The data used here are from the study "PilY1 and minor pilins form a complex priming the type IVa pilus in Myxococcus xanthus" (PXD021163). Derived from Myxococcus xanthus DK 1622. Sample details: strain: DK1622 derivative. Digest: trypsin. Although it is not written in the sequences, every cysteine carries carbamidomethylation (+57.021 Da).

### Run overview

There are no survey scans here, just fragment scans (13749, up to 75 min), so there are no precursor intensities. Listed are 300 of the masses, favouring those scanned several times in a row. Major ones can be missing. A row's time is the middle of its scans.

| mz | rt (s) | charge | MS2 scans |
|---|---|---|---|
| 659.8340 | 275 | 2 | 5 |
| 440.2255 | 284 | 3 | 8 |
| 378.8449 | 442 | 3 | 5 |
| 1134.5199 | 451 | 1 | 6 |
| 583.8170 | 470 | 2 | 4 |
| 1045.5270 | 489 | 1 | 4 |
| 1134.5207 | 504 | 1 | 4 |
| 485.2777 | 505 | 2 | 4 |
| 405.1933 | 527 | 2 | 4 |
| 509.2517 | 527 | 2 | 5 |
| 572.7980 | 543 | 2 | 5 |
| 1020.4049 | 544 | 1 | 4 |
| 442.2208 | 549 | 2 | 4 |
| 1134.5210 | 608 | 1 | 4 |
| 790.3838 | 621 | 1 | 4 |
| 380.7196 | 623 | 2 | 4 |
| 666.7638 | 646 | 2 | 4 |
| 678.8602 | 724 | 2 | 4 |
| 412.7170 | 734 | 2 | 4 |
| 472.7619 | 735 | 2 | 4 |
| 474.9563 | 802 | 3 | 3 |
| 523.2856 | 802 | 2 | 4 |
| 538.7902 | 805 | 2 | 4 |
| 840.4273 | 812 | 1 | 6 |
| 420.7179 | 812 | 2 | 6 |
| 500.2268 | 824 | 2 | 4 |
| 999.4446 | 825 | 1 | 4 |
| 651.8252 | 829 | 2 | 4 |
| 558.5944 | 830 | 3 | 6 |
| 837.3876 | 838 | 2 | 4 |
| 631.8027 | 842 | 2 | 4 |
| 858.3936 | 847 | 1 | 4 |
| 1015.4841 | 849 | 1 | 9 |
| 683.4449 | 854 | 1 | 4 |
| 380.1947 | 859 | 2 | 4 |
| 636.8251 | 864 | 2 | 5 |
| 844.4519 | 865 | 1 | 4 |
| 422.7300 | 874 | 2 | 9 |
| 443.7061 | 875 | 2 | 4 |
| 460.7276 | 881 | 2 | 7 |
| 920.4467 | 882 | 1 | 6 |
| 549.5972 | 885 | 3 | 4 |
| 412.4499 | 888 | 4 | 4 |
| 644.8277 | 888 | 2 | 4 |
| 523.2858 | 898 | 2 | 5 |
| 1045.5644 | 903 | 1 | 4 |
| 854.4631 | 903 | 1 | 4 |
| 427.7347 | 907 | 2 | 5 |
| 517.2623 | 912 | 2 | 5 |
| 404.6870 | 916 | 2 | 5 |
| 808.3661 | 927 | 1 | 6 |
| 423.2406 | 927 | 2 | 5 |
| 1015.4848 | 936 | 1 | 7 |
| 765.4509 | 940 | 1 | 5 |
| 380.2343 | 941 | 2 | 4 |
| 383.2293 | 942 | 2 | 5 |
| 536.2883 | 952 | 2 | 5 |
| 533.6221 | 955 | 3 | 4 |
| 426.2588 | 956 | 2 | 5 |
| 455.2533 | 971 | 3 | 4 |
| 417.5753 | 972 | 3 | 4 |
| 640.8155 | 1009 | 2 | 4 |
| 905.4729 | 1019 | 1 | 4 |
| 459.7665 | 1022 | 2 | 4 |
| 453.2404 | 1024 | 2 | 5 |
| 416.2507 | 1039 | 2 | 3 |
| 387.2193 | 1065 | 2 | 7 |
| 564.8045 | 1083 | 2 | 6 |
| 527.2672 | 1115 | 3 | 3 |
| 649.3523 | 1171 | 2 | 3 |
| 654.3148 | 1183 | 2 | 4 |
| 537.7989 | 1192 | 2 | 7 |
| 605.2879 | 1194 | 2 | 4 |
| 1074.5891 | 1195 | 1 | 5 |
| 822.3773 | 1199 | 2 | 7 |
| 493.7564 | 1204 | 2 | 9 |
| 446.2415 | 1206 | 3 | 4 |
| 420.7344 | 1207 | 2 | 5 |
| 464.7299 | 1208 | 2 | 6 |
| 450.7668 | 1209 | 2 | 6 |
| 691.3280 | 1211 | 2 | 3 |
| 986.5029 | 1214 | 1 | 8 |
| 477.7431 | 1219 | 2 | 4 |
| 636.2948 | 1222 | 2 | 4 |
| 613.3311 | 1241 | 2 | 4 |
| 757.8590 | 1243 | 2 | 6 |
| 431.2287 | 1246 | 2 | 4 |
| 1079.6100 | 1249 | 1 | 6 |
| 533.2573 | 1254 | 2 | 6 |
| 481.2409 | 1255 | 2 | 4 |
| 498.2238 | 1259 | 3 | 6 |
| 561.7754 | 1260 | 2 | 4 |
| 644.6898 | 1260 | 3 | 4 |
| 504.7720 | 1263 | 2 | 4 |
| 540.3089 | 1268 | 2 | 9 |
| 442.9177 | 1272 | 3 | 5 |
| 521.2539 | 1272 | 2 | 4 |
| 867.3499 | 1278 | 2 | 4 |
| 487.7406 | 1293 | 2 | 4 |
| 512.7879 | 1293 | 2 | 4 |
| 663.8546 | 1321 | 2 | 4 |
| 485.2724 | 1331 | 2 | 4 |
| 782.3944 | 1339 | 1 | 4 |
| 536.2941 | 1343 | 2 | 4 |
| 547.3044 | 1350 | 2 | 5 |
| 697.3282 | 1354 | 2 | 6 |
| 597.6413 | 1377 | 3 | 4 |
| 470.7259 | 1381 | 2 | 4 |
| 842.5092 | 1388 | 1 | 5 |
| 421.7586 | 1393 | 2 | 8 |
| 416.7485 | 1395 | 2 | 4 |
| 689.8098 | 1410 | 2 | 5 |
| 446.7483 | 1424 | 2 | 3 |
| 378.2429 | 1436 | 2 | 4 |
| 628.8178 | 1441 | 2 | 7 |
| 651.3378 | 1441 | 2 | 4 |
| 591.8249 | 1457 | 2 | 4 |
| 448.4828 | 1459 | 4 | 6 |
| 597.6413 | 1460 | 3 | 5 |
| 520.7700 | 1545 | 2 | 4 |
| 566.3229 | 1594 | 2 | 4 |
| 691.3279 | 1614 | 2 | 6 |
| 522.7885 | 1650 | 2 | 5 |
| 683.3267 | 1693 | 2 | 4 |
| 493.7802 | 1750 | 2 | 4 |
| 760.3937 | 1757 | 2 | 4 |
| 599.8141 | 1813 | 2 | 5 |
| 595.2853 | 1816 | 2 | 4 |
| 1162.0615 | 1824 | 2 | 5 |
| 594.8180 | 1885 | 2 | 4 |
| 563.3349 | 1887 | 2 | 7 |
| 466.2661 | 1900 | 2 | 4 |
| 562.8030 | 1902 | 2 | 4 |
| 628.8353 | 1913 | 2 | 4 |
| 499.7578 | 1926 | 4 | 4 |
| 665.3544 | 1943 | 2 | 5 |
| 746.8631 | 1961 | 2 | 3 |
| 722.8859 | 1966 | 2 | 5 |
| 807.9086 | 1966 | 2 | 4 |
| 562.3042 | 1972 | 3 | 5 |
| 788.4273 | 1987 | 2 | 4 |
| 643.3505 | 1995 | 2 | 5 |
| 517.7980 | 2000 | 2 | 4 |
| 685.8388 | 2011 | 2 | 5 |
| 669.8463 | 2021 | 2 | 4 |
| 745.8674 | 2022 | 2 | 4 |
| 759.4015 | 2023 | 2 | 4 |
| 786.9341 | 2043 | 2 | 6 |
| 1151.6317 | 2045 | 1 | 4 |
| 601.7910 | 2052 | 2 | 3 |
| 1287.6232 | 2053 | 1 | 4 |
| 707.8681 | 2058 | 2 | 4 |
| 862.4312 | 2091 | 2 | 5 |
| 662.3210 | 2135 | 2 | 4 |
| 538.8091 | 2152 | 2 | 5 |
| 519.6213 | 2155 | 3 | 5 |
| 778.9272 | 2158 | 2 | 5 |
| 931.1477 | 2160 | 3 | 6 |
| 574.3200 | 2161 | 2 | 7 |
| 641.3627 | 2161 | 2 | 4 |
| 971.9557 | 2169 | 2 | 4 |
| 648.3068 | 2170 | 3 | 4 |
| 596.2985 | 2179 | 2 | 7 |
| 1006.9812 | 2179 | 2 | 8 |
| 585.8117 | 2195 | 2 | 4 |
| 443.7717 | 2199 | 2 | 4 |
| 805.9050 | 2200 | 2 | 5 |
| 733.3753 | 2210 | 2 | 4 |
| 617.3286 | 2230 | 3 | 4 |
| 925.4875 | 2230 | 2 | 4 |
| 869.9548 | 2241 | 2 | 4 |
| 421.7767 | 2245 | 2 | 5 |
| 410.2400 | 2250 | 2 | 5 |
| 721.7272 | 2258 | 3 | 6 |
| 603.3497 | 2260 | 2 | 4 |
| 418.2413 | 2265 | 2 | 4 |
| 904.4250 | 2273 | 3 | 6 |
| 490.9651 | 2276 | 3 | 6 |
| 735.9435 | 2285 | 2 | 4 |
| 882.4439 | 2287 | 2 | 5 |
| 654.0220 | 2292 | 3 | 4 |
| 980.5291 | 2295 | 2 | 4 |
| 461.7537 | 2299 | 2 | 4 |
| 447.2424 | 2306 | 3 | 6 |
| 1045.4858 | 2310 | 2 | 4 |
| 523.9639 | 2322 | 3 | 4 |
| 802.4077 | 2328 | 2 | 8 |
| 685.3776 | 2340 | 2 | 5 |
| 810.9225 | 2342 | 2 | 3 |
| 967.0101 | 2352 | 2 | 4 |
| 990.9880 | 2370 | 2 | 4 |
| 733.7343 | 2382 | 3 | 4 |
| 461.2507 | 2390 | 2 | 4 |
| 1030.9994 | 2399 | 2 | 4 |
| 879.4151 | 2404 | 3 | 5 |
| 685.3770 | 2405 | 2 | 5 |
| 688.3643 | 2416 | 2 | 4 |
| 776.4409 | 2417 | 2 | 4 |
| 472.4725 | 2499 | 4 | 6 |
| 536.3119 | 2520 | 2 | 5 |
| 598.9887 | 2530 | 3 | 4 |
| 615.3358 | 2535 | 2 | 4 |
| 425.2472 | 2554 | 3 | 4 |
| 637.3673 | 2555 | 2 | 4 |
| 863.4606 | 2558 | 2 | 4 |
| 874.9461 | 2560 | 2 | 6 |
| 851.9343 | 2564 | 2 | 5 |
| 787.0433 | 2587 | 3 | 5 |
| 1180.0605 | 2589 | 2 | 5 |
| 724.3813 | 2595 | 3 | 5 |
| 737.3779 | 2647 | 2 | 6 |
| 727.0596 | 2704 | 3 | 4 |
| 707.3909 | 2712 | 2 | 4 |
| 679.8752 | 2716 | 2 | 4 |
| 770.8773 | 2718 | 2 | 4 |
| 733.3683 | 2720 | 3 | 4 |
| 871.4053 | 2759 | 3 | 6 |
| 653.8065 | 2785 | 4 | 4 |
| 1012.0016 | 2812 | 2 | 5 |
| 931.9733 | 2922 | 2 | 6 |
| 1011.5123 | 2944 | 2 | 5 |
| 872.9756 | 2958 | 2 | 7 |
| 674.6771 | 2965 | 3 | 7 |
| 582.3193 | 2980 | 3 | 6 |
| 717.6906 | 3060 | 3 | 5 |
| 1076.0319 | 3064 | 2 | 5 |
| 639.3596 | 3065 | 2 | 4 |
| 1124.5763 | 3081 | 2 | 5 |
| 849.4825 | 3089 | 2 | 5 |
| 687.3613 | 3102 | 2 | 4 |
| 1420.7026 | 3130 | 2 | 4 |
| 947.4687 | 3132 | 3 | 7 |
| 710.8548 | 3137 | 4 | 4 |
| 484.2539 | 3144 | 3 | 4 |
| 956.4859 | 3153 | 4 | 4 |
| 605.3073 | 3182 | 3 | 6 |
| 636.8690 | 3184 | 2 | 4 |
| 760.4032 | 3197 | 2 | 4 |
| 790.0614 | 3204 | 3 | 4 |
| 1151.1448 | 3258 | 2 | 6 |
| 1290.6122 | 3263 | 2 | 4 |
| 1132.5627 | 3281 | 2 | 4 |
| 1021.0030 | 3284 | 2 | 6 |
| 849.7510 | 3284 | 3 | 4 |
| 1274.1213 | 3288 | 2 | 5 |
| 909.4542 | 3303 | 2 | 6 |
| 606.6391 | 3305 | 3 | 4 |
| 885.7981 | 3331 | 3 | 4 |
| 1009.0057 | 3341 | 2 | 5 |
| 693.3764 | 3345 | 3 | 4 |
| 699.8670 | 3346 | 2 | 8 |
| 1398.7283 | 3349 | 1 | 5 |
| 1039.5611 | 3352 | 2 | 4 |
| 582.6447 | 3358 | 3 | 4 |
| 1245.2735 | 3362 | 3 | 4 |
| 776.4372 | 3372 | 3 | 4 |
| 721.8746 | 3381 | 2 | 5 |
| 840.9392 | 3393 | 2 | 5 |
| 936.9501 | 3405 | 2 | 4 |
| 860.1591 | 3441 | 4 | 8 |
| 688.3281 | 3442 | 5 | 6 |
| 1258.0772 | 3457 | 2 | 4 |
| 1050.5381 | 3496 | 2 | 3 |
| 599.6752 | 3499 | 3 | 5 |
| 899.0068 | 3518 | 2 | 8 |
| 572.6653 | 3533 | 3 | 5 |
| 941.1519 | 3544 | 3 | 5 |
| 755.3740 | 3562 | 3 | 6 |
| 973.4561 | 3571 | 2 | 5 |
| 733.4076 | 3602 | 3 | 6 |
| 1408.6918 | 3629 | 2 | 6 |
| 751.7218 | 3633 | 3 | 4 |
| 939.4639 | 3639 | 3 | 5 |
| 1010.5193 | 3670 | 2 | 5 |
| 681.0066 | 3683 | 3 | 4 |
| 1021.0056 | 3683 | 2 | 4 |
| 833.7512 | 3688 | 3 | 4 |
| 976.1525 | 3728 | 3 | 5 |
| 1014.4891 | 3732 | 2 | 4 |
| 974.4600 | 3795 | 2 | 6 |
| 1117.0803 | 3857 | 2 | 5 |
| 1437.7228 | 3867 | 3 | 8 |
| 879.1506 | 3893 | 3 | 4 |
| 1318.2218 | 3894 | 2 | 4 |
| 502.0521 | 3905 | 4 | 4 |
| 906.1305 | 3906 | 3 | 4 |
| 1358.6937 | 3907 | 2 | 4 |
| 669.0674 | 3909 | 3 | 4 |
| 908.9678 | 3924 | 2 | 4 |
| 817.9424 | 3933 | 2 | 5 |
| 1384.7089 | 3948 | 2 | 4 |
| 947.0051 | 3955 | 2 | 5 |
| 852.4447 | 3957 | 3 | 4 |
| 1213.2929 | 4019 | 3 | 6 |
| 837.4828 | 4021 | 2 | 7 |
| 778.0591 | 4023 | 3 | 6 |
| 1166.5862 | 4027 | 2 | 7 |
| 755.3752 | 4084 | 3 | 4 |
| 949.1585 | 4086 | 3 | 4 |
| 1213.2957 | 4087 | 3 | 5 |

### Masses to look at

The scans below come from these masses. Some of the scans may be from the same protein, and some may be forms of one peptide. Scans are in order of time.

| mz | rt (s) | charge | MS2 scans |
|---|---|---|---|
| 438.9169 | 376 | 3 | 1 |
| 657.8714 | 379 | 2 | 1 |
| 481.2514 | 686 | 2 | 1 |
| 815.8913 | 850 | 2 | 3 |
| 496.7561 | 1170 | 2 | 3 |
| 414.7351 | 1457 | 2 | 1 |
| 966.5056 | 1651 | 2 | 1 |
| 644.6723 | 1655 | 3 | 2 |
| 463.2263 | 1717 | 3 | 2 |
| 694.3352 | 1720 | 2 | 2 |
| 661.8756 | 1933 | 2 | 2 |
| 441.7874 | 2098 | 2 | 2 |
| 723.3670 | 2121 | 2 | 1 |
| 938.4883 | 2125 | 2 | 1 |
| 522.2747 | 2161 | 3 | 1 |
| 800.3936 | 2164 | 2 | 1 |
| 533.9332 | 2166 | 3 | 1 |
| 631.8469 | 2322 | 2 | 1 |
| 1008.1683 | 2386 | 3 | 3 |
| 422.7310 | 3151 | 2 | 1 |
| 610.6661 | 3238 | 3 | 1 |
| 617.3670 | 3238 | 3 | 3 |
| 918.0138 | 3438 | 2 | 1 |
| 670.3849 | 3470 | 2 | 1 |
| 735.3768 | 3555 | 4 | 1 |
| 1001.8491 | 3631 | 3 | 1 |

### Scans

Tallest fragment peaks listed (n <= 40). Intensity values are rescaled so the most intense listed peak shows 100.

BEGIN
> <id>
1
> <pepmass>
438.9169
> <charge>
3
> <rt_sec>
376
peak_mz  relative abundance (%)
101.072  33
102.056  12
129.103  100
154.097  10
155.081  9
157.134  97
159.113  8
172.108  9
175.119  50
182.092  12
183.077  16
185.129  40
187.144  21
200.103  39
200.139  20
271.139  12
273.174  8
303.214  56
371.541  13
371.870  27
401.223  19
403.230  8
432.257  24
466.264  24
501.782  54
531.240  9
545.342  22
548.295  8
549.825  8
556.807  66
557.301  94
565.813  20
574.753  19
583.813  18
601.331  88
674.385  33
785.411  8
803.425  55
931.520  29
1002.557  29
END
Top candidate: LAQAKEELEKR
Match probability: 99%
Source protein: Chemotaxis protein MotB (MXAN_0855, Q1DE07)
Marked peaks: imm Q = 101.072; imm E = 102.056; a2 = 157.134; internal-AQ-CO = 172.108; y1 = 175.119; b2 = 185.129; internal-AQ = 200.103; internal-AK = 200.139; internal-AQA = 271.139; y4^2 = 273.174; y2 = 303.214; y10^3 = 401.223; y3 = 432.257; y7^2 = 466.264; y8^2 = 501.782; y4 = 545.342; y9-H2O^2 = 556.807; y9-NH3^2 = 557.301; y9^2 = 565.813; y10^2 = 601.331; y5 = 674.385; y6-H2O = 785.411; y6 = 803.425; y7 = 931.520; y8 = 1002.557

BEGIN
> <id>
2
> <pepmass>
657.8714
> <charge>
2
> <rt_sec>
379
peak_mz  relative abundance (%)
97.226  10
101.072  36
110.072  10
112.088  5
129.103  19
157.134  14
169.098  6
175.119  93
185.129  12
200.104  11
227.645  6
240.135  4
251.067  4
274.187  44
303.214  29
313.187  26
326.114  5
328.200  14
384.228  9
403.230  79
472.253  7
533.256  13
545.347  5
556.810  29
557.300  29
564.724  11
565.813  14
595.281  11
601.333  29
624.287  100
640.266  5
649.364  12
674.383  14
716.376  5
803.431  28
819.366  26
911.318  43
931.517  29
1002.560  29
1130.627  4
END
Same neutral mass as scan 1, at another charge and at about the same time. The peaks in common include that scan's y2, y4, y5, y6, y7, y8, y9^2 and y10^2.
Top candidate: LAQAKEELEKR
Match probability: 99%
Source protein: Chemotaxis protein MotB (MXAN_0855, Q1DE07)
Marked peaks: imm Q = 101.072; imm R-NH3 = 112.088; a2 = 157.134; y1 = 175.119; b2 = 185.129; internal-AQ = 200.104; y2 = 303.214; b3 = 313.187; internal-QAK = 328.200; b4 = 384.228; y4 = 545.347; y9-H2O^2 = 556.810; y9-NH3^2 = 557.300; y9^2 = 565.813; y10^2 = 601.333; parent-NH3^2 = 649.364; y5 = 674.383; y6 = 803.431; y7 = 931.517; y8 = 1002.560; y9 = 1130.627

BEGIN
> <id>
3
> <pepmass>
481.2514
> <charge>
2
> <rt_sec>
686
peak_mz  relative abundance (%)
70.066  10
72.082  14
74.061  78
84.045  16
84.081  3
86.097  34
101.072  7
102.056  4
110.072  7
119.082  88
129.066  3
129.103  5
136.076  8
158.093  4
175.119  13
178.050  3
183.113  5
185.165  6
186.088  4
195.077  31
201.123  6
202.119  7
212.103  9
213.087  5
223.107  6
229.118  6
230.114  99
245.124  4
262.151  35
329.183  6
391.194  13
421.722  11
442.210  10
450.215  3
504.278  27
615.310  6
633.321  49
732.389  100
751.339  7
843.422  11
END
Top candidate: TQVELESR
Match probability: 99%
Source protein: Uncharacterized protein (MXAN_6084, Q1CZF4)
Marked peaks: imm V = 72.082; a1 = 74.061; imm E-H2O = 84.045; imm L/I = 86.097; imm Q = 101.072; imm E = 102.056; y1-NH3 = 158.093; y1 = 175.119; internal-VE-CO = 201.123; a2 = 202.119; b2-H2O = 212.103; b2-NH3 = 213.087; internal-VE = 229.118; b2 = 230.114; y2-NH3 = 245.124; y2 = 262.151; b3 = 329.183; y3 = 391.194; y7-H2O^2 = 421.722; y4 = 504.278; y5-H2O = 615.310; y5 = 633.321; y6 = 732.389; y7-NH3 = 843.422

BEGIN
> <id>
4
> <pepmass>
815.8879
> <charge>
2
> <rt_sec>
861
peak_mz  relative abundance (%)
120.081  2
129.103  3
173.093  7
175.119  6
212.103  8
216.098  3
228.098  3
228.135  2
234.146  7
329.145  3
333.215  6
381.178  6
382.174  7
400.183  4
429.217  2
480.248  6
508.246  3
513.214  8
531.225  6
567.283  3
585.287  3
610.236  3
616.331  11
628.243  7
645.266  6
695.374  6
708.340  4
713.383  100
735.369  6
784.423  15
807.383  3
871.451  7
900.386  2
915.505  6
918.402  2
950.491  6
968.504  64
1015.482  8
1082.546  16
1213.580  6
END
Top candidate: ATGSTMNPSAPPGEVSK
Match probability: 99%
Source protein: Peptidase M10 metallopeptidase domain-containing protein (MXAN_2677, Q1D8X9)
Marked peaks: y1-H2O = 129.103; b2 = 173.093; b3-H2O = 212.103; y2 = 234.146; y3 = 333.215; internal-PPGE = 381.178; b5-H2O = 400.183; internal-PPGEV = 480.248; b6-H2O = 531.225; y6 = 616.331; b7-H2O = 645.266; y7-H2O = 695.374; y7 = 713.383; y8 = 784.423; parent-NH3^2 = 807.383; y9 = 871.451; b10-H2O = 900.386; b10 = 918.402; y10-H2O = 950.491; y10 = 968.504; y11 = 1082.546; y12 = 1213.580

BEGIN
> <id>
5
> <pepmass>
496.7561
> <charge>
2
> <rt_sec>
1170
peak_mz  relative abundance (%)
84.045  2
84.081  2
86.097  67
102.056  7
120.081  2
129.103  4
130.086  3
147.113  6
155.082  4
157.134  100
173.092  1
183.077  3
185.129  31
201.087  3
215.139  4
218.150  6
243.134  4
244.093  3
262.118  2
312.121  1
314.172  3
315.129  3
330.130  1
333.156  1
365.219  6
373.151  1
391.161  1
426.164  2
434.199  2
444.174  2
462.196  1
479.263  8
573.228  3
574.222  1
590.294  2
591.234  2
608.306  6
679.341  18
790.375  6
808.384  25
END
Top candidate: ALEAENFAK
Match probability: 99%
Source protein: Chemotaxis protein MotB (MXAN_0855, Q1DE07)
Marked peaks: imm E-H2O = 84.045; imm K-NH3 = 84.081; imm L/I = 86.097; imm E = 102.056; imm F = 120.081; y1-H2O = 129.103; y1-NH3 = 130.086; y1 = 147.113; a2 = 157.134; internal-EA-CO = 173.092; internal-EA-H2O = 183.077; b2 = 185.129; internal-EA = 201.087; internal-LE-CO = 215.139; y2 = 218.150; internal-LE = 243.134; internal-EN = 244.093; internal-NF = 262.118; internal-EAE-H2O = 312.121; b3 = 314.172; internal-AEN = 315.129; internal-EAE = 330.130; internal-NFA = 333.156; y3 = 365.219; internal-ENF-H2O = 373.151; internal-ENF = 391.161; internal-EAEN = 444.174; internal-AENF = 462.196; y4 = 479.263; y5-H2O = 590.294; y5 = 608.306; y6 = 679.341; y7-H2O = 790.375; y7 = 808.384

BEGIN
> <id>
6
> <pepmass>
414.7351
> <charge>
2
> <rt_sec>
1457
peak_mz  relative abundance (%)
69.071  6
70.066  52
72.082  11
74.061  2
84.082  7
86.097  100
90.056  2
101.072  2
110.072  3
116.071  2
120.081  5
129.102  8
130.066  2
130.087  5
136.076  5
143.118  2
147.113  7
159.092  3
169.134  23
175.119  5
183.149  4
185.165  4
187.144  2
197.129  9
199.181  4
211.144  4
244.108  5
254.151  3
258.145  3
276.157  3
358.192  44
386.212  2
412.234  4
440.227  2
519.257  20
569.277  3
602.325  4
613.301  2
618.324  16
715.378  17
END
Top candidate: IPVGWEK
Match probability: 99%
Source protein: Lipid A deacylase LpxR family protein (MXAN_3807, Q1D5T4)
Marked peaks: imm P = 70.066; imm V = 72.082; imm K-NH3 = 84.082; imm L/I = 86.097; y1-H2O = 129.102; y1-NH3 = 130.087; y1 = 147.113; imm W = 159.092; internal-PV-CO = 169.134; a2 = 183.149; internal-PV = 197.129; b2 = 211.144; internal-GW = 244.108; internal-PVG = 254.151; y2-H2O = 258.145; y2 = 276.157; y6^2 = 358.192; internal-PVGW = 440.227; y4 = 519.257; y5 = 618.324; y6 = 715.378

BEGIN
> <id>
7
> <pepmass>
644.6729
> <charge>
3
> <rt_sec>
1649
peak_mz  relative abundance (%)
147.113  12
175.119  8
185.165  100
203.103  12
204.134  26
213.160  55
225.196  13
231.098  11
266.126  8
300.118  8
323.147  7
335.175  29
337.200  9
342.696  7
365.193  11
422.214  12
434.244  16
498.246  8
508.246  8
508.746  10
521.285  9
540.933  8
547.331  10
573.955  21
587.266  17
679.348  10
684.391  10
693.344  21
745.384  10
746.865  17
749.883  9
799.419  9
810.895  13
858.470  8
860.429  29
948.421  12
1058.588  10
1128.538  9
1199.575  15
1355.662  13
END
Top candidate: VIVGAHGVAAEEDHLVMGK
Match probability: 99%
Source protein: Uncharacterized protein (MXAN_6084, Q1CZF4)
Marked peaks: y1 = 147.113; a2 = 185.165; y2 = 204.134; b2 = 213.160; internal-GAH = 266.126; internal-GAHG = 323.147; y3 = 335.175; y6^2 = 342.696; internal-VGAH = 365.193; y4 = 434.244; y16^3 = 540.933; y5 = 547.331; y17^3 = 573.955; y6 = 684.391; b14^2 = 693.344; y14^2 = 746.865; b15^2 = 749.883; y7 = 799.419; y16^2 = 810.895; y17^2 = 860.429; y10 = 1128.538; y11 = 1199.575; y13 = 1355.662

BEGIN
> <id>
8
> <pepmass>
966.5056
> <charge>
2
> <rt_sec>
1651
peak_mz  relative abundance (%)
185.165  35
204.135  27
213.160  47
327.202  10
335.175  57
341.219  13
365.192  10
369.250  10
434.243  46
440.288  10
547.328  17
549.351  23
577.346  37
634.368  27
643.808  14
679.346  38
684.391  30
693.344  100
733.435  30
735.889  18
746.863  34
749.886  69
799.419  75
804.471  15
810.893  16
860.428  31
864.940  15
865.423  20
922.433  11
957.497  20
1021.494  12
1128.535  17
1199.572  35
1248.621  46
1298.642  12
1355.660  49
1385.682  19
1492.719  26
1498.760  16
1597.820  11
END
Same neutral mass as scan 7, at another charge and at about the same time. The peaks in common include scan 7's y6, y7, y10, y11, y13, y14^2, y16^2 and y17^2.
Top candidate: VIVGAHGVAAEEDHLVMGK
Match probability: 99%
Source protein: Uncharacterized protein (MXAN_6084, Q1CZF4)
Marked peaks: a2 = 185.165; y2 = 204.135; b2 = 213.160; y3 = 335.175; internal-IVGA = 341.219; internal-VGAH = 365.192; b4 = 369.250; y4 = 434.243; b5 = 440.288; y5 = 547.328; a6 = 549.351; b6 = 577.346; b7 = 634.368; y6 = 684.391; b14^2 = 693.344; b8 = 733.435; y14^2 = 746.863; b15^2 = 749.886; y7 = 799.419; b9 = 804.471; y16^2 = 810.893; y17^2 = 860.428; b17^2 = 864.940; parent-H2O^2 = 957.497; y10 = 1128.535; y11 = 1199.572; b13 = 1248.621; y12 = 1298.642; y13 = 1355.660; b14 = 1385.682; y14 = 1492.719; b15 = 1498.760; b16 = 1597.820

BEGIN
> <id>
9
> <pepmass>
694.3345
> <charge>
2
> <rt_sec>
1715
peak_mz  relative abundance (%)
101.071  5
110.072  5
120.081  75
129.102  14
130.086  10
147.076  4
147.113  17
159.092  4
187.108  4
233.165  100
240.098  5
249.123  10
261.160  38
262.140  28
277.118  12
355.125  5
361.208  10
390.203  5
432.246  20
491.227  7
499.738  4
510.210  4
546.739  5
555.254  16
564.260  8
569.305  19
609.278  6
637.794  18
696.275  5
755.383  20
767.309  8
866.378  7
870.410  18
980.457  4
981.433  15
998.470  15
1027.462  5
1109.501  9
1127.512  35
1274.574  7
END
Top candidate: LFEQDWHAVDK
Match probability: 99%
Source protein: Uncharacterized protein (MXAN_6084, Q1CZF4)
Marked peaks: imm Q = 101.071; imm H = 110.072; imm F = 120.081; y1-H2O = 129.102; y1-NH3 = 130.086; y1 = 147.113; imm W = 159.092; a2 = 233.165; internal-FE-CO = 249.123; b2 = 261.160; y2 = 262.140; internal-FE = 277.118; y3 = 361.208; b3 = 390.203; y4 = 432.246; y8-NH3^2 = 491.227; y8^2 = 499.738; internal-DWHA = 510.210; b9-NH3^2 = 555.254; y9^2 = 564.260; y5 = 569.305; y10^2 = 637.794; y6 = 755.383; y7 = 870.410; y8-H2O = 980.457; y8 = 998.470; b8 = 1027.462; b9-NH3 = 1109.501; y9 = 1127.512; y10 = 1274.574

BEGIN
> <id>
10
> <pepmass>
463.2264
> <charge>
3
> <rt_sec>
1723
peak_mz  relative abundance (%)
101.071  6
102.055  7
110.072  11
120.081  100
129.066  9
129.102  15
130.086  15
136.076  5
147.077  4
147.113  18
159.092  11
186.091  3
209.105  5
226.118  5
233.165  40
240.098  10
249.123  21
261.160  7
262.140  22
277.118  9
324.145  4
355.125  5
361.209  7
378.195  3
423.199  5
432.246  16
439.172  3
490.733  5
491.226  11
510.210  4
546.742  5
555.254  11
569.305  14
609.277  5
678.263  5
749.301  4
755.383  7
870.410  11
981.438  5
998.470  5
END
Same neutral mass as scan 9, at another charge and at about the same time. Shared peaks include scan 9's y1, y2, y3, y4, y5, y6, y7 and y8.
Top candidate: LFEQDWHAVDK
Match probability: 99%
Source protein: Uncharacterized protein (MXAN_6084, Q1CZF4)
Marked peaks: imm Q = 101.071; imm E = 102.055; imm H = 110.072; imm F = 120.081; y1-H2O = 129.102; y1-NH3 = 130.086; y1 = 147.113; imm W = 159.092; internal-HA = 209.105; a2 = 233.165; internal-FE-CO = 249.123; b2 = 261.160; y2 = 262.140; internal-FE = 277.118; internal-WH = 324.145; y3 = 361.209; y6^2 = 378.195; internal-HAVD = 423.199; y4 = 432.246; internal-DWH = 439.172; y8-H2O^2 = 490.733; y8-NH3^2 = 491.226; internal-DWHA = 510.210; b9-NH3^2 = 555.254; y5 = 569.305; y6 = 755.383; y7 = 870.410; y8-NH3 = 981.438; y8 = 998.470

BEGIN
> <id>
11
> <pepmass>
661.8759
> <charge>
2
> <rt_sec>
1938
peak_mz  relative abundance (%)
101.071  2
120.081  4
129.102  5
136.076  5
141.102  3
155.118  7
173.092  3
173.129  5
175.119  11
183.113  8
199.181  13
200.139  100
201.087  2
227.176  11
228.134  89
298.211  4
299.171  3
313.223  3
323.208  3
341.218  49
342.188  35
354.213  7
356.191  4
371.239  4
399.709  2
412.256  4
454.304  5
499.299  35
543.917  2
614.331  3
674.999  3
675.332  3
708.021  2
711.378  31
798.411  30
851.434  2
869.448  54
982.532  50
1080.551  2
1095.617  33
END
Top candidate: AAVVLAHGLSQTR
Match probability: 90%
Source protein: Serine aminopeptidase S33 domain-containing protein (MXAN_0139, Q1DG01)
Marked peaks: imm Q = 101.071; y1 = 175.119; b4-H2O = 323.208; b4 = 341.218; y7^2 = 399.709; b5 = 454.304; y7 = 798.411; y8-H2O = 851.434; y8 = 869.448; y9 = 982.532

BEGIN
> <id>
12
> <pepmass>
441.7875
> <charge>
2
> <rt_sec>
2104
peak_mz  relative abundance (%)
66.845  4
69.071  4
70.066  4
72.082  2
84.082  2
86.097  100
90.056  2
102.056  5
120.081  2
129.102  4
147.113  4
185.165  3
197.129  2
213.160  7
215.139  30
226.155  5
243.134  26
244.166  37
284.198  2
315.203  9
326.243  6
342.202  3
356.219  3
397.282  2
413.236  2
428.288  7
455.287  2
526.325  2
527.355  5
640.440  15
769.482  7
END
Top candidate: IEIVLAPK
Match probability: 99%
Source protein: Chemotaxis protein MotB (MXAN_0855, Q1DE07)
Marked peaks: imm P = 70.066; imm V = 72.082; imm K-NH3 = 84.082; imm L/I = 86.097; imm E = 102.056; y1-H2O = 129.102; y1 = 147.113; internal-IV-CO = 185.165; internal-IV = 213.160; a2 = 215.139; y2-H2O = 226.155; b2 = 243.134; y2 = 244.166; internal-VLA = 284.198; y3 = 315.203; internal-IVL = 326.243; internal-EIV = 342.202; b3 = 356.219; internal-IVLA = 397.282; y4 = 428.288; b4 = 455.287; y5 = 527.355; y6 = 640.440; y7 = 769.482

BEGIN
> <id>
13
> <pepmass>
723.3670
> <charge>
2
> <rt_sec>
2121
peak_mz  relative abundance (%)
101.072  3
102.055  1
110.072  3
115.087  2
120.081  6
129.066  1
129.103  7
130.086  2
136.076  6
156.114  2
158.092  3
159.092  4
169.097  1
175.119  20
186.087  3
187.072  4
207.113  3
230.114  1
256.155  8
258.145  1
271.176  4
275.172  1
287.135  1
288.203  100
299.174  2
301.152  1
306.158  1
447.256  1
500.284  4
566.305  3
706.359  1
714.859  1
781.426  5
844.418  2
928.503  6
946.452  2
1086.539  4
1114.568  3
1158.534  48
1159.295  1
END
Top candidate: GAGEWFAARPDLR
Match probability: 99%
Source protein: Esterase (MXAN_6056, Q1CZI2)
Marked peaks: a2 = 101.072; imm E = 102.055; imm F = 120.081; b2 = 129.066; a3 = 158.092; imm W = 159.092; y1 = 175.119; b3 = 186.087; internal-GE = 187.072; y2-NH3 = 271.176; y2 = 288.203; y4 = 500.284; y9^2 = 566.305; parent-NH3^2 = 714.859; y7-NH3 = 781.426; y8-NH3 = 928.503; b9 = 946.452; b11 = 1158.534

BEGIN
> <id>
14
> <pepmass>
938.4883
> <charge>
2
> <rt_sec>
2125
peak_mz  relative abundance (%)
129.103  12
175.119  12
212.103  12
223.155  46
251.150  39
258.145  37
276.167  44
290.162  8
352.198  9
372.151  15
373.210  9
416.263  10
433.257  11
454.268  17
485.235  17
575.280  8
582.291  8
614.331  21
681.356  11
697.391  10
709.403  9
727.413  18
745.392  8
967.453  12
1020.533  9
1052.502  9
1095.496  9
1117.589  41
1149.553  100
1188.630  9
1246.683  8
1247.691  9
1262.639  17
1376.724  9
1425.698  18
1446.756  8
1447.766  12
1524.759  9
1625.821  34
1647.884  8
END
Top candidate: HITVYLPPGYTTAAESR
Match probability: 90%
Source protein: Esterase (MXAN_6056, Q1CZI2)
Marked peaks: y1 = 175.119; a2 = 223.155; b2 = 251.150; b3 = 352.198; b4-H2O = 433.257; y11^2 = 575.280; b5 = 614.331; b6-H2O = 709.403; b6 = 727.413; y10 = 1052.502; y11 = 1149.553; y12 = 1262.639; y13 = 1425.698; y14 = 1524.759; y15 = 1625.821

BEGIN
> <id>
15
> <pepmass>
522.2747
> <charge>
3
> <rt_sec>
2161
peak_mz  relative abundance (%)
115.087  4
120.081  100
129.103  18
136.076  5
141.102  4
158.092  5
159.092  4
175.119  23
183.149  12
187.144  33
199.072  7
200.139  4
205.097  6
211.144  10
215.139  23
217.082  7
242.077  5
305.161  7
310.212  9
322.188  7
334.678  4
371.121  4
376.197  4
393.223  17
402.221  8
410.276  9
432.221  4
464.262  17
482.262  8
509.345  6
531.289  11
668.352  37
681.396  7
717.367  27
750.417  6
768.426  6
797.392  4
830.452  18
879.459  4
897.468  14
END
Top candidate: KAPIVGDSEFGAAFR
Match probability: 99%
Source protein: Lipid A deacylase LpxR family protein (MXAN_3807, Q1D5T4)
Marked peaks: imm F = 120.081; y1-NH3 = 158.092; y1 = 175.119; internal-PI-CO = 183.149; internal-SE-H2O = 199.072; b2 = 200.139; internal-FG = 205.097; internal-PI = 211.144; internal-SE = 217.082; y2-NH3 = 305.161; internal-PIV = 310.212; y2 = 322.188; y6^2 = 334.678; y3-NH3 = 376.197; y3 = 393.223; b4 = 410.276; y4 = 464.262; internal-PIVGD = 482.262; b5 = 509.345; y6 = 668.352; b7 = 681.396; b8-H2O = 750.417; b8 = 768.426; y7 = 797.392; b9-H2O = 879.459; b9 = 897.468

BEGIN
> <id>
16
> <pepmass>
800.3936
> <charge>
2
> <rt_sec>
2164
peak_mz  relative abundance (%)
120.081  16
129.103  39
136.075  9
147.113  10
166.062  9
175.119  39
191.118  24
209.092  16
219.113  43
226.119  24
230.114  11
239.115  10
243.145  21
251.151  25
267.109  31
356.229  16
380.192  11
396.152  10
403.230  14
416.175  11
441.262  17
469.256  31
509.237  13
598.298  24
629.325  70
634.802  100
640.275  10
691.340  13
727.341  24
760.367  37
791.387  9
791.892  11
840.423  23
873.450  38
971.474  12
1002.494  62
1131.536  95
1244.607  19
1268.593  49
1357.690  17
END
Top candidate: AFIHEELMPEVER
Match probability: 99%
Source protein: Esterase (MXAN_6056, Q1CZI2)
Marked peaks: imm F = 120.081; y1 = 175.119; a2 = 191.118; b2 = 219.113; internal-HE-CO = 239.115; internal-IH = 251.151; internal-HE = 267.109; internal-IHE = 380.192; internal-HEE = 396.152; y3 = 403.230; a4 = 441.262; b4 = 469.256; internal-IHEE = 509.237; b5 = 598.298; y5 = 629.325; y10^2 = 634.802; y11^2 = 691.340; b6 = 727.341; y6 = 760.367; parent-H2O^2 = 791.387; parent-H2O^2 iso1 = 791.892; b7 = 840.423; y7 = 873.450; b8 = 971.474; y8 = 1002.494; y9 = 1131.536; y10 = 1268.593

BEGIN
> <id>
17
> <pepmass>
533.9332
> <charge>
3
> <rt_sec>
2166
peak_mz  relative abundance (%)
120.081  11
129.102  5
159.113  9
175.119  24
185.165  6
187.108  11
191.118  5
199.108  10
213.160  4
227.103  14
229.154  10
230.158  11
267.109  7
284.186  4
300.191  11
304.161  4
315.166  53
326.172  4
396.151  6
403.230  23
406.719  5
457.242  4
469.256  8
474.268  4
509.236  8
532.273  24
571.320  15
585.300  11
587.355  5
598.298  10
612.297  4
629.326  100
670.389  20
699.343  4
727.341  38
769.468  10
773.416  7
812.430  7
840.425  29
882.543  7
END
The same neutral mass as scan 16, in a different charge state and at about the same time. Recurring here: that scan's b4, b5, b6, b7, y1, y3 and y5.
Top candidate: AFIHEELMPEVER
Match probability: 99%
Source protein: Esterase (MXAN_6056, Q1CZI2)
Marked peaks: imm F = 120.081; y1 = 175.119; a2 = 191.118; internal-PE-CO = 199.108; internal-PE = 227.103; internal-HE = 267.109; y2 = 304.161; y5^2 = 315.166; internal-PEV = 326.172; internal-HEE = 396.151; y3 = 403.230; b4 = 469.256; internal-IHEE = 509.236; y4 = 532.273; b5 = 598.298; y5-NH3 = 612.297; y5 = 629.326; a6 = 699.343; b6 = 727.341; a7 = 812.430; b7 = 840.425
Further peaks fit a co-eluting peptide: SVIVVGPELR (2+, m/z 534.82): b2 = 187.108; b3 = 300.191; y5 = 571.320; y6 = 670.389; y8 = 882.543

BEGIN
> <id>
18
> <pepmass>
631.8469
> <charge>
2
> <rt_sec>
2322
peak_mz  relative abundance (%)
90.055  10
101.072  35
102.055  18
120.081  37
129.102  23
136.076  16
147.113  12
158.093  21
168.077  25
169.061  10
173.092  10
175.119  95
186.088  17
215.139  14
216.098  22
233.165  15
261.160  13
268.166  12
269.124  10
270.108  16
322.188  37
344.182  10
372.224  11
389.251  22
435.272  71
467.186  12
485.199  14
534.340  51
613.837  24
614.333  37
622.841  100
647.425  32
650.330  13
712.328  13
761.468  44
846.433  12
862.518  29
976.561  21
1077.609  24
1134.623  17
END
Top candidate: QGTNTNLVLFR
Match probability: 99%
Source protein: Peptidase M10 metallopeptidase domain-containing protein (MXAN_2677, Q1D8X9)
Marked peaks: a1 = 101.072; imm F = 120.081; a2 = 158.093; b2-H2O = 168.077; b2-NH3 = 169.061; y1 = 175.119; b2 = 186.088; internal-TN = 216.098; internal-LF-CO = 233.165; internal-LF = 261.160; b3-H2O = 269.124; b3-NH3 = 270.108; y2 = 322.188; y3 = 435.272; b5-NH3 = 485.199; y4 = 534.340; parent-H2O^2 = 622.841; y5 = 647.425; b7-NH3 = 712.328; y6 = 761.468; y7 = 862.518; y8 = 976.561; y9 = 1077.609; y10 = 1134.623

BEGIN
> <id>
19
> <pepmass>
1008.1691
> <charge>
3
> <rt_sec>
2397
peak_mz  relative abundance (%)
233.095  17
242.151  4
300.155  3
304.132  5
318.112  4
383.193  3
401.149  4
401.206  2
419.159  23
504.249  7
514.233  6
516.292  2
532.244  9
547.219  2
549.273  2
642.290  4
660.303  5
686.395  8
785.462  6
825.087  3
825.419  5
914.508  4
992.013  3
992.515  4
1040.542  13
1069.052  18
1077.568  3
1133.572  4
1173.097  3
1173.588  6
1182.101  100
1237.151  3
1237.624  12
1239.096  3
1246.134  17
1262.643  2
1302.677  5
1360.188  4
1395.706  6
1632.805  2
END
Top candidate: TMADIQPEGPPPRPAAMGQYEVGIVNQR
Match probability: 99%
Source protein: Uncharacterized protein (MXAN_6084, Q1CZF4)
Marked peaks: b2 = 233.095; internal-IQ = 242.151; internal-ADI = 300.155; b3 = 304.132; internal-MAD = 318.112; b4-H2O = 401.149; b4 = 419.159; a5 = 504.249; b5-H2O = 514.233; y4 = 516.292; b5 = 532.244; b6-H2O = 642.290; b6 = 660.303; y6 = 686.395; y7 = 785.462; y8 = 914.508; y18^2 = 992.013; y18^2 iso1 = 992.515; y19^2 = 1040.542; y20^2 = 1069.052; y9 = 1077.568; y21^2 = 1133.572; y22-H2O^2 = 1173.097; y22-NH3^2 = 1173.588; y22^2 = 1182.101; y23-NH3^2 = 1237.624; y23^2 = 1246.134; y11 = 1262.643; y24^2 = 1302.677; y25^2 = 1360.188; y26^2 = 1395.706; y15 = 1632.805

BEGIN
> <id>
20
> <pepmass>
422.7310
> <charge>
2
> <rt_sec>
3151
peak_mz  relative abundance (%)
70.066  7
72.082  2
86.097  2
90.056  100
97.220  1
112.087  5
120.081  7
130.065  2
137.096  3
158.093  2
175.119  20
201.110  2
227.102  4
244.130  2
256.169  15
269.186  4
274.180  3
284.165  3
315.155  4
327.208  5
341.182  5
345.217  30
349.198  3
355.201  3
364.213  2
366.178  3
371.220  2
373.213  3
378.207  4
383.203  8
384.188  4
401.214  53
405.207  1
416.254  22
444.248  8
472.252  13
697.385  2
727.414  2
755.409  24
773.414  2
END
Top candidate: no confident match

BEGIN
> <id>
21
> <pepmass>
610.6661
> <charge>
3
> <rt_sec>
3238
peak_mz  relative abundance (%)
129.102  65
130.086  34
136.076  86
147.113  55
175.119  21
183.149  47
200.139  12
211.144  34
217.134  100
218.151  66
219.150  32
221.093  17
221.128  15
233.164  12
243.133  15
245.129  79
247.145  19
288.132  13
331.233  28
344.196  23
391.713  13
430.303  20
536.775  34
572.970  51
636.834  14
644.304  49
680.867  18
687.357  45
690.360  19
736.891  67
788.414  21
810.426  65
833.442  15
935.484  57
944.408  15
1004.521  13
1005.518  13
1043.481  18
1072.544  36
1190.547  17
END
Top candidate: LPFVTSLHFENDVLAK
Match probability: 99%
Source protein: Lipid A deacylase LpxR family protein (MXAN_3807, Q1D5T4)
Marked peaks: y1-H2O = 129.102; y1-NH3 = 130.086; y1 = 147.113; a2 = 183.149; y2-H2O = 200.139; b2 = 211.144; internal-PF-CO = 217.134; y2 = 218.151; internal-FV-CO = 219.150; internal-PF = 245.129; internal-FV = 247.145; y3 = 331.233; internal-PFV = 344.196; y4 = 430.303; y9^2 = 536.775; y15^3 = 572.970; y11^2 = 636.834; y12^2 = 687.357; y13^2 = 736.891; y7 = 788.414; y14^2 = 810.426; b15-H2O^2 = 833.442; y8 = 935.484; y9 = 1072.544

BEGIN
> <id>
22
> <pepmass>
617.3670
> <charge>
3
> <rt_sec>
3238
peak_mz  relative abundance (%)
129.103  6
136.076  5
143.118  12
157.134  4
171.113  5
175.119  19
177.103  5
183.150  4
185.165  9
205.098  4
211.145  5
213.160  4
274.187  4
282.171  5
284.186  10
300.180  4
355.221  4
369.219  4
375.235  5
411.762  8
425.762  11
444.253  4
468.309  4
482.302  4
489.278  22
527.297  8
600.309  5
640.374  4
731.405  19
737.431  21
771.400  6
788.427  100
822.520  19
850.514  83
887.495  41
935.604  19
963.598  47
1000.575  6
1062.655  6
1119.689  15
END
Top candidate: AGELRPLIIVGIENTVR
Match probability: 70%
Next best: AGELRPLILVGIENTVR (prob. 30%)
Source protein: Esterase (MXAN_6056, Q1CZI2)
Marked peaks under the best match: internal-GI-CO = 143.118; internal-GI = 171.113; y1 = 175.119; internal-PL-CO = 183.150; internal-IV-CO = 185.165; internal-PL = 211.145; internal-IV = 213.160; y2 = 274.187; b7^2 = 369.219; y3 = 375.235; b8^2 = 425.762; y8^2 = 444.253; b9^2 = 482.302; y4 = 489.278; b5 = 527.297; y5-H2O = 600.309; y6 = 731.405; b7 = 737.431; y7-NH3 = 771.400; y7 = 788.427; a8 = 822.520; b8 = 850.514; y8 = 887.495; a9 = 935.604; b9 = 963.598; y9 = 1000.575; b11 = 1119.689

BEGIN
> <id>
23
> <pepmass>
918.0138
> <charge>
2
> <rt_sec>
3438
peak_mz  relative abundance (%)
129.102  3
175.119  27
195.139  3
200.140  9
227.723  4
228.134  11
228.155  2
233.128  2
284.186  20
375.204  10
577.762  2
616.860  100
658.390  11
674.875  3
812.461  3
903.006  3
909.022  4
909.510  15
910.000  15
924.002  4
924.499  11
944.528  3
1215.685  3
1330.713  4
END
Top candidate: NLFLDGTLFRPSISVR
Match probability: 90%
Source protein: Lipid A deacylase LpxR family protein (MXAN_3807, Q1D5T4)
Marked peaks: y1 = 175.119; a2 = 200.140; b2 = 228.134; b3 = 375.204; y11^2 = 616.860; y6 = 658.390; y8-NH3 = 944.528; y11-NH3 = 1215.685; y12-NH3 = 1330.713

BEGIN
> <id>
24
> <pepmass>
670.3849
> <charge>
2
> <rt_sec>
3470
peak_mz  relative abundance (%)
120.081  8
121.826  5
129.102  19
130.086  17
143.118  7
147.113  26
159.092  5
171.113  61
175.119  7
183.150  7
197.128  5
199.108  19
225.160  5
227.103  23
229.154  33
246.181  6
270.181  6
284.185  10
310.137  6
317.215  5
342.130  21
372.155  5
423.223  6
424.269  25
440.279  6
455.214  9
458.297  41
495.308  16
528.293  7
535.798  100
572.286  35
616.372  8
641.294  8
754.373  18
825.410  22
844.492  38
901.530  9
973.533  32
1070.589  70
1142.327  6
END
Top candidate: IGVPEDIWLAVK
Match probability: 99%
Source protein: Oxidoreductase, short chain dehydrogenase/reductase family (MXAN_0211, Q1DFT0)
Marked peaks: y1-H2O = 129.102; y1-NH3 = 130.086; a2 = 143.118; y1 = 147.113; imm W = 159.092; b2 = 171.113; internal-VP = 197.128; internal-PE-CO = 199.108; internal-PE = 227.103; y2-NH3 = 229.154; y2 = 246.181; b3 = 270.181; y3 = 317.215; internal-PED = 342.130; internal-PEDI = 455.214; y9^2 = 535.798; internal-PEDIW = 641.294; internal-PEDIWL = 754.373; y7 = 844.492; y8 = 973.533; y9 = 1070.589

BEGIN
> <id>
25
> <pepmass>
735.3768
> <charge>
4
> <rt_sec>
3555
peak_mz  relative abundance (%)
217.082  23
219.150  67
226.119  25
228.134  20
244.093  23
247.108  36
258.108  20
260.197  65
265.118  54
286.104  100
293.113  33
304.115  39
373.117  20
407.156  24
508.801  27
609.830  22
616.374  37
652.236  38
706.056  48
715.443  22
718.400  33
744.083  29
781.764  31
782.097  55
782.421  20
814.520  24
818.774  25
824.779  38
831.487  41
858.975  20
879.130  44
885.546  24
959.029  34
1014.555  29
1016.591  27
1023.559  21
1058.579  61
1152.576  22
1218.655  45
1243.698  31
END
Top candidate: SSEYENLAQSLKQEISDGKIELSELK
Match probability: 90%
Source protein: Chemotaxis protein MotB (MXAN_0855, Q1DE07)
Marked peaks: internal-SE = 217.082; internal-NL = 228.134; internal-EN = 244.093; internal-QE = 258.108; y2 = 260.197; internal-EY-CO = 265.118; b3-H2O = 286.104; internal-EY = 293.113; b3 = 304.115; internal-YEN = 407.156; y9^2 = 508.801; y11^2 = 609.830; y19^3 = 706.056; y6 = 718.400; y21^3 = 781.764; y21^3 iso1 = 782.097; y22^3 = 824.779; y7 = 831.487; y15^2 = 858.975; y23^3 = 879.130; y17^2 = 959.029; y18-NH3^2 = 1014.555; y9 = 1016.591; y19^2 = 1058.579; y11 = 1218.655

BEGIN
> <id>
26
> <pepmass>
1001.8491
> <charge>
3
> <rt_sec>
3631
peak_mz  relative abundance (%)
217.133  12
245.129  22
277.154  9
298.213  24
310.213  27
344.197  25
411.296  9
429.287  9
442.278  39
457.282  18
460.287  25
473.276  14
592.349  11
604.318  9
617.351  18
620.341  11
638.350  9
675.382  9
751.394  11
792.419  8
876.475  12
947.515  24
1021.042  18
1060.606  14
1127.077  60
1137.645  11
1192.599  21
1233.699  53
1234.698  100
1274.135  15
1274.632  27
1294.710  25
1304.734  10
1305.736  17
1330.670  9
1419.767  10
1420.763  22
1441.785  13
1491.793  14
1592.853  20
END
Top candidate: FPVLYMPDGGLKEDFPHLATTVDTAIR
Match probability: 90%
Source protein: Esterase (MXAN_6056, Q1CZI2)
Marked peaks: a2 = 217.133; b2 = 245.129; internal-LY = 277.154; internal-PVL = 310.213; b3 = 344.197; a4 = 429.287; y4-H2O = 442.278; b4 = 457.282; y4 = 460.287; internal-PVLY = 473.276; a5 = 592.349; internal-PVLYM = 604.318; b5 = 620.341; b6 = 751.394; y8 = 876.475; y9 = 947.515; y19^2 = 1021.042; y10 = 1060.606; y21^2 = 1127.077; y22^2 = 1192.599; y23^2 = 1274.135; y23^2 iso1 = 1274.632; y12 = 1294.710; y24^2 = 1330.670; y13 = 1441.785

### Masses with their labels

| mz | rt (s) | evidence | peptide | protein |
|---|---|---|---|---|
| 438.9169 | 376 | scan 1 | LAQAKEELEKR | Chemotaxis protein MotB (Q1DE07) |
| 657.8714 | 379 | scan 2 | LAQAKEELEKR | Chemotaxis protein MotB (Q1DE07) |
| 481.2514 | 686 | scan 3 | TQVELESR | Uncharacterized protein (Q1CZF4) |
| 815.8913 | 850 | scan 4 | ATGSTMNPSAPPGEVSK | Peptidase M10 metallopeptidase domain-containing protein (Q1D8X9) |
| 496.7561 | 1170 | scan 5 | ALEAENFAK | Chemotaxis protein MotB (Q1DE07) |
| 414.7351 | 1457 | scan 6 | IPVGWEK | Lipid A deacylase LpxR family protein (Q1D5T4) |
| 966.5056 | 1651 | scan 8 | VIVGAHGVAAEEDHLVMGK | Uncharacterized protein (Q1CZF4) |
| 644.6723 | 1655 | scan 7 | VIVGAHGVAAEEDHLVMGK | Uncharacterized protein (Q1CZF4) |
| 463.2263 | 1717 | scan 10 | LFEQDWHAVDK | Uncharacterized protein (Q1CZF4) |
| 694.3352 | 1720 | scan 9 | LFEQDWHAVDK | Uncharacterized protein (Q1CZF4) |
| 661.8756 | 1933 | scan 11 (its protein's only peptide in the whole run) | AAVVLAHGLSQTR | Serine aminopeptidase S33 domain-containing protein (Q1DG01) (rests on one peptide) |
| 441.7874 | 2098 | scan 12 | IEIVLAPK | Chemotaxis protein MotB (Q1DE07) |
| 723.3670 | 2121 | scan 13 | GAGEWFAARPDLR | Esterase (Q1CZI2) |
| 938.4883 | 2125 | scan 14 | HITVYLPPGYTTAAESR | Esterase (Q1CZI2) |
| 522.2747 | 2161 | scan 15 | KAPIVGDSEFGAAFR | Lipid A deacylase LpxR family protein (Q1D5T4) |
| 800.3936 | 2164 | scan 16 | AFIHEELMPEVER | Esterase (Q1CZI2) |
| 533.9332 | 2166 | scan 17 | AFIHEELMPEVER | Esterase (Q1CZI2) |
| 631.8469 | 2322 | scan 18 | QGTNTNLVLFR | Peptidase M10 metallopeptidase domain-containing protein (Q1D8X9) |
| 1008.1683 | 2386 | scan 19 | TMADIQPEGPPPRPAAMGQYEVGIVNQR | Uncharacterized protein (Q1CZF4) |
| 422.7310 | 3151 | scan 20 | unassigned | - |
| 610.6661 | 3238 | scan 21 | LPFVTSLHFENDVLAK | Lipid A deacylase LpxR family protein (Q1D5T4) |
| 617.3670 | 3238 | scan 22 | AGELRPLIIVGIENTVR (I or L uncertain) | Esterase (Q1CZI2) |
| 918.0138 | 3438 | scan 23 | NLFLDGTLFRPSISVR | Lipid A deacylase LpxR family protein (Q1D5T4) |
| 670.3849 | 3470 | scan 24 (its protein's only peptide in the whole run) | IGVPEDIWLAVK | Oxidoreductase, short chain dehydrogenase/reductase family (Q1DFT0) (rests on one peptide) |
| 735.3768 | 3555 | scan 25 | SSEYENLAQSLKQEISDGKIELSELK | Chemotaxis protein MotB (Q1DE07) |
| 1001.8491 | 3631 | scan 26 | FPVLYMPDGGLKEDFPHLATTVDTAIR | Esterase (Q1CZI2) |

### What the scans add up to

- Scans 1, 2, 5, 12 and 25: 4 peptides of Chemotaxis protein MotB (MXAN_0855, Q1DE07). These scans cover residues 28-36, 111-147 and 260-267 of its 267 residues.
- Scans 3, 7, 8, 9, 10 and 19: 4 peptides of Uncharacterized protein (MXAN_6084, Q1CZF4). These scans cover residues 4-30 and 56-94 of its 155 residues.
- Scans 4 and 18: 2 peptides of Peptidase M10 metallopeptidase domain-containing protein (MXAN_2677, Q1D8X9). These scans cover residues 97-107 and 209-225 of its 295 residues.
- Scans 6, 15, 21 and 23: 4 peptides of Lipid A deacylase LpxR family protein (MXAN_3807, Q1D5T4). These scans cover residues 28-43, 175-181 and 288-318 of its 357 residues.
- Scans 13, 14, 16, 17, 22 and 26: 5 peptides of Esterase (MXAN_6056, Q1CZI2). These scans cover residues 58-118, 146-158 and 209-221 of its 292 residues.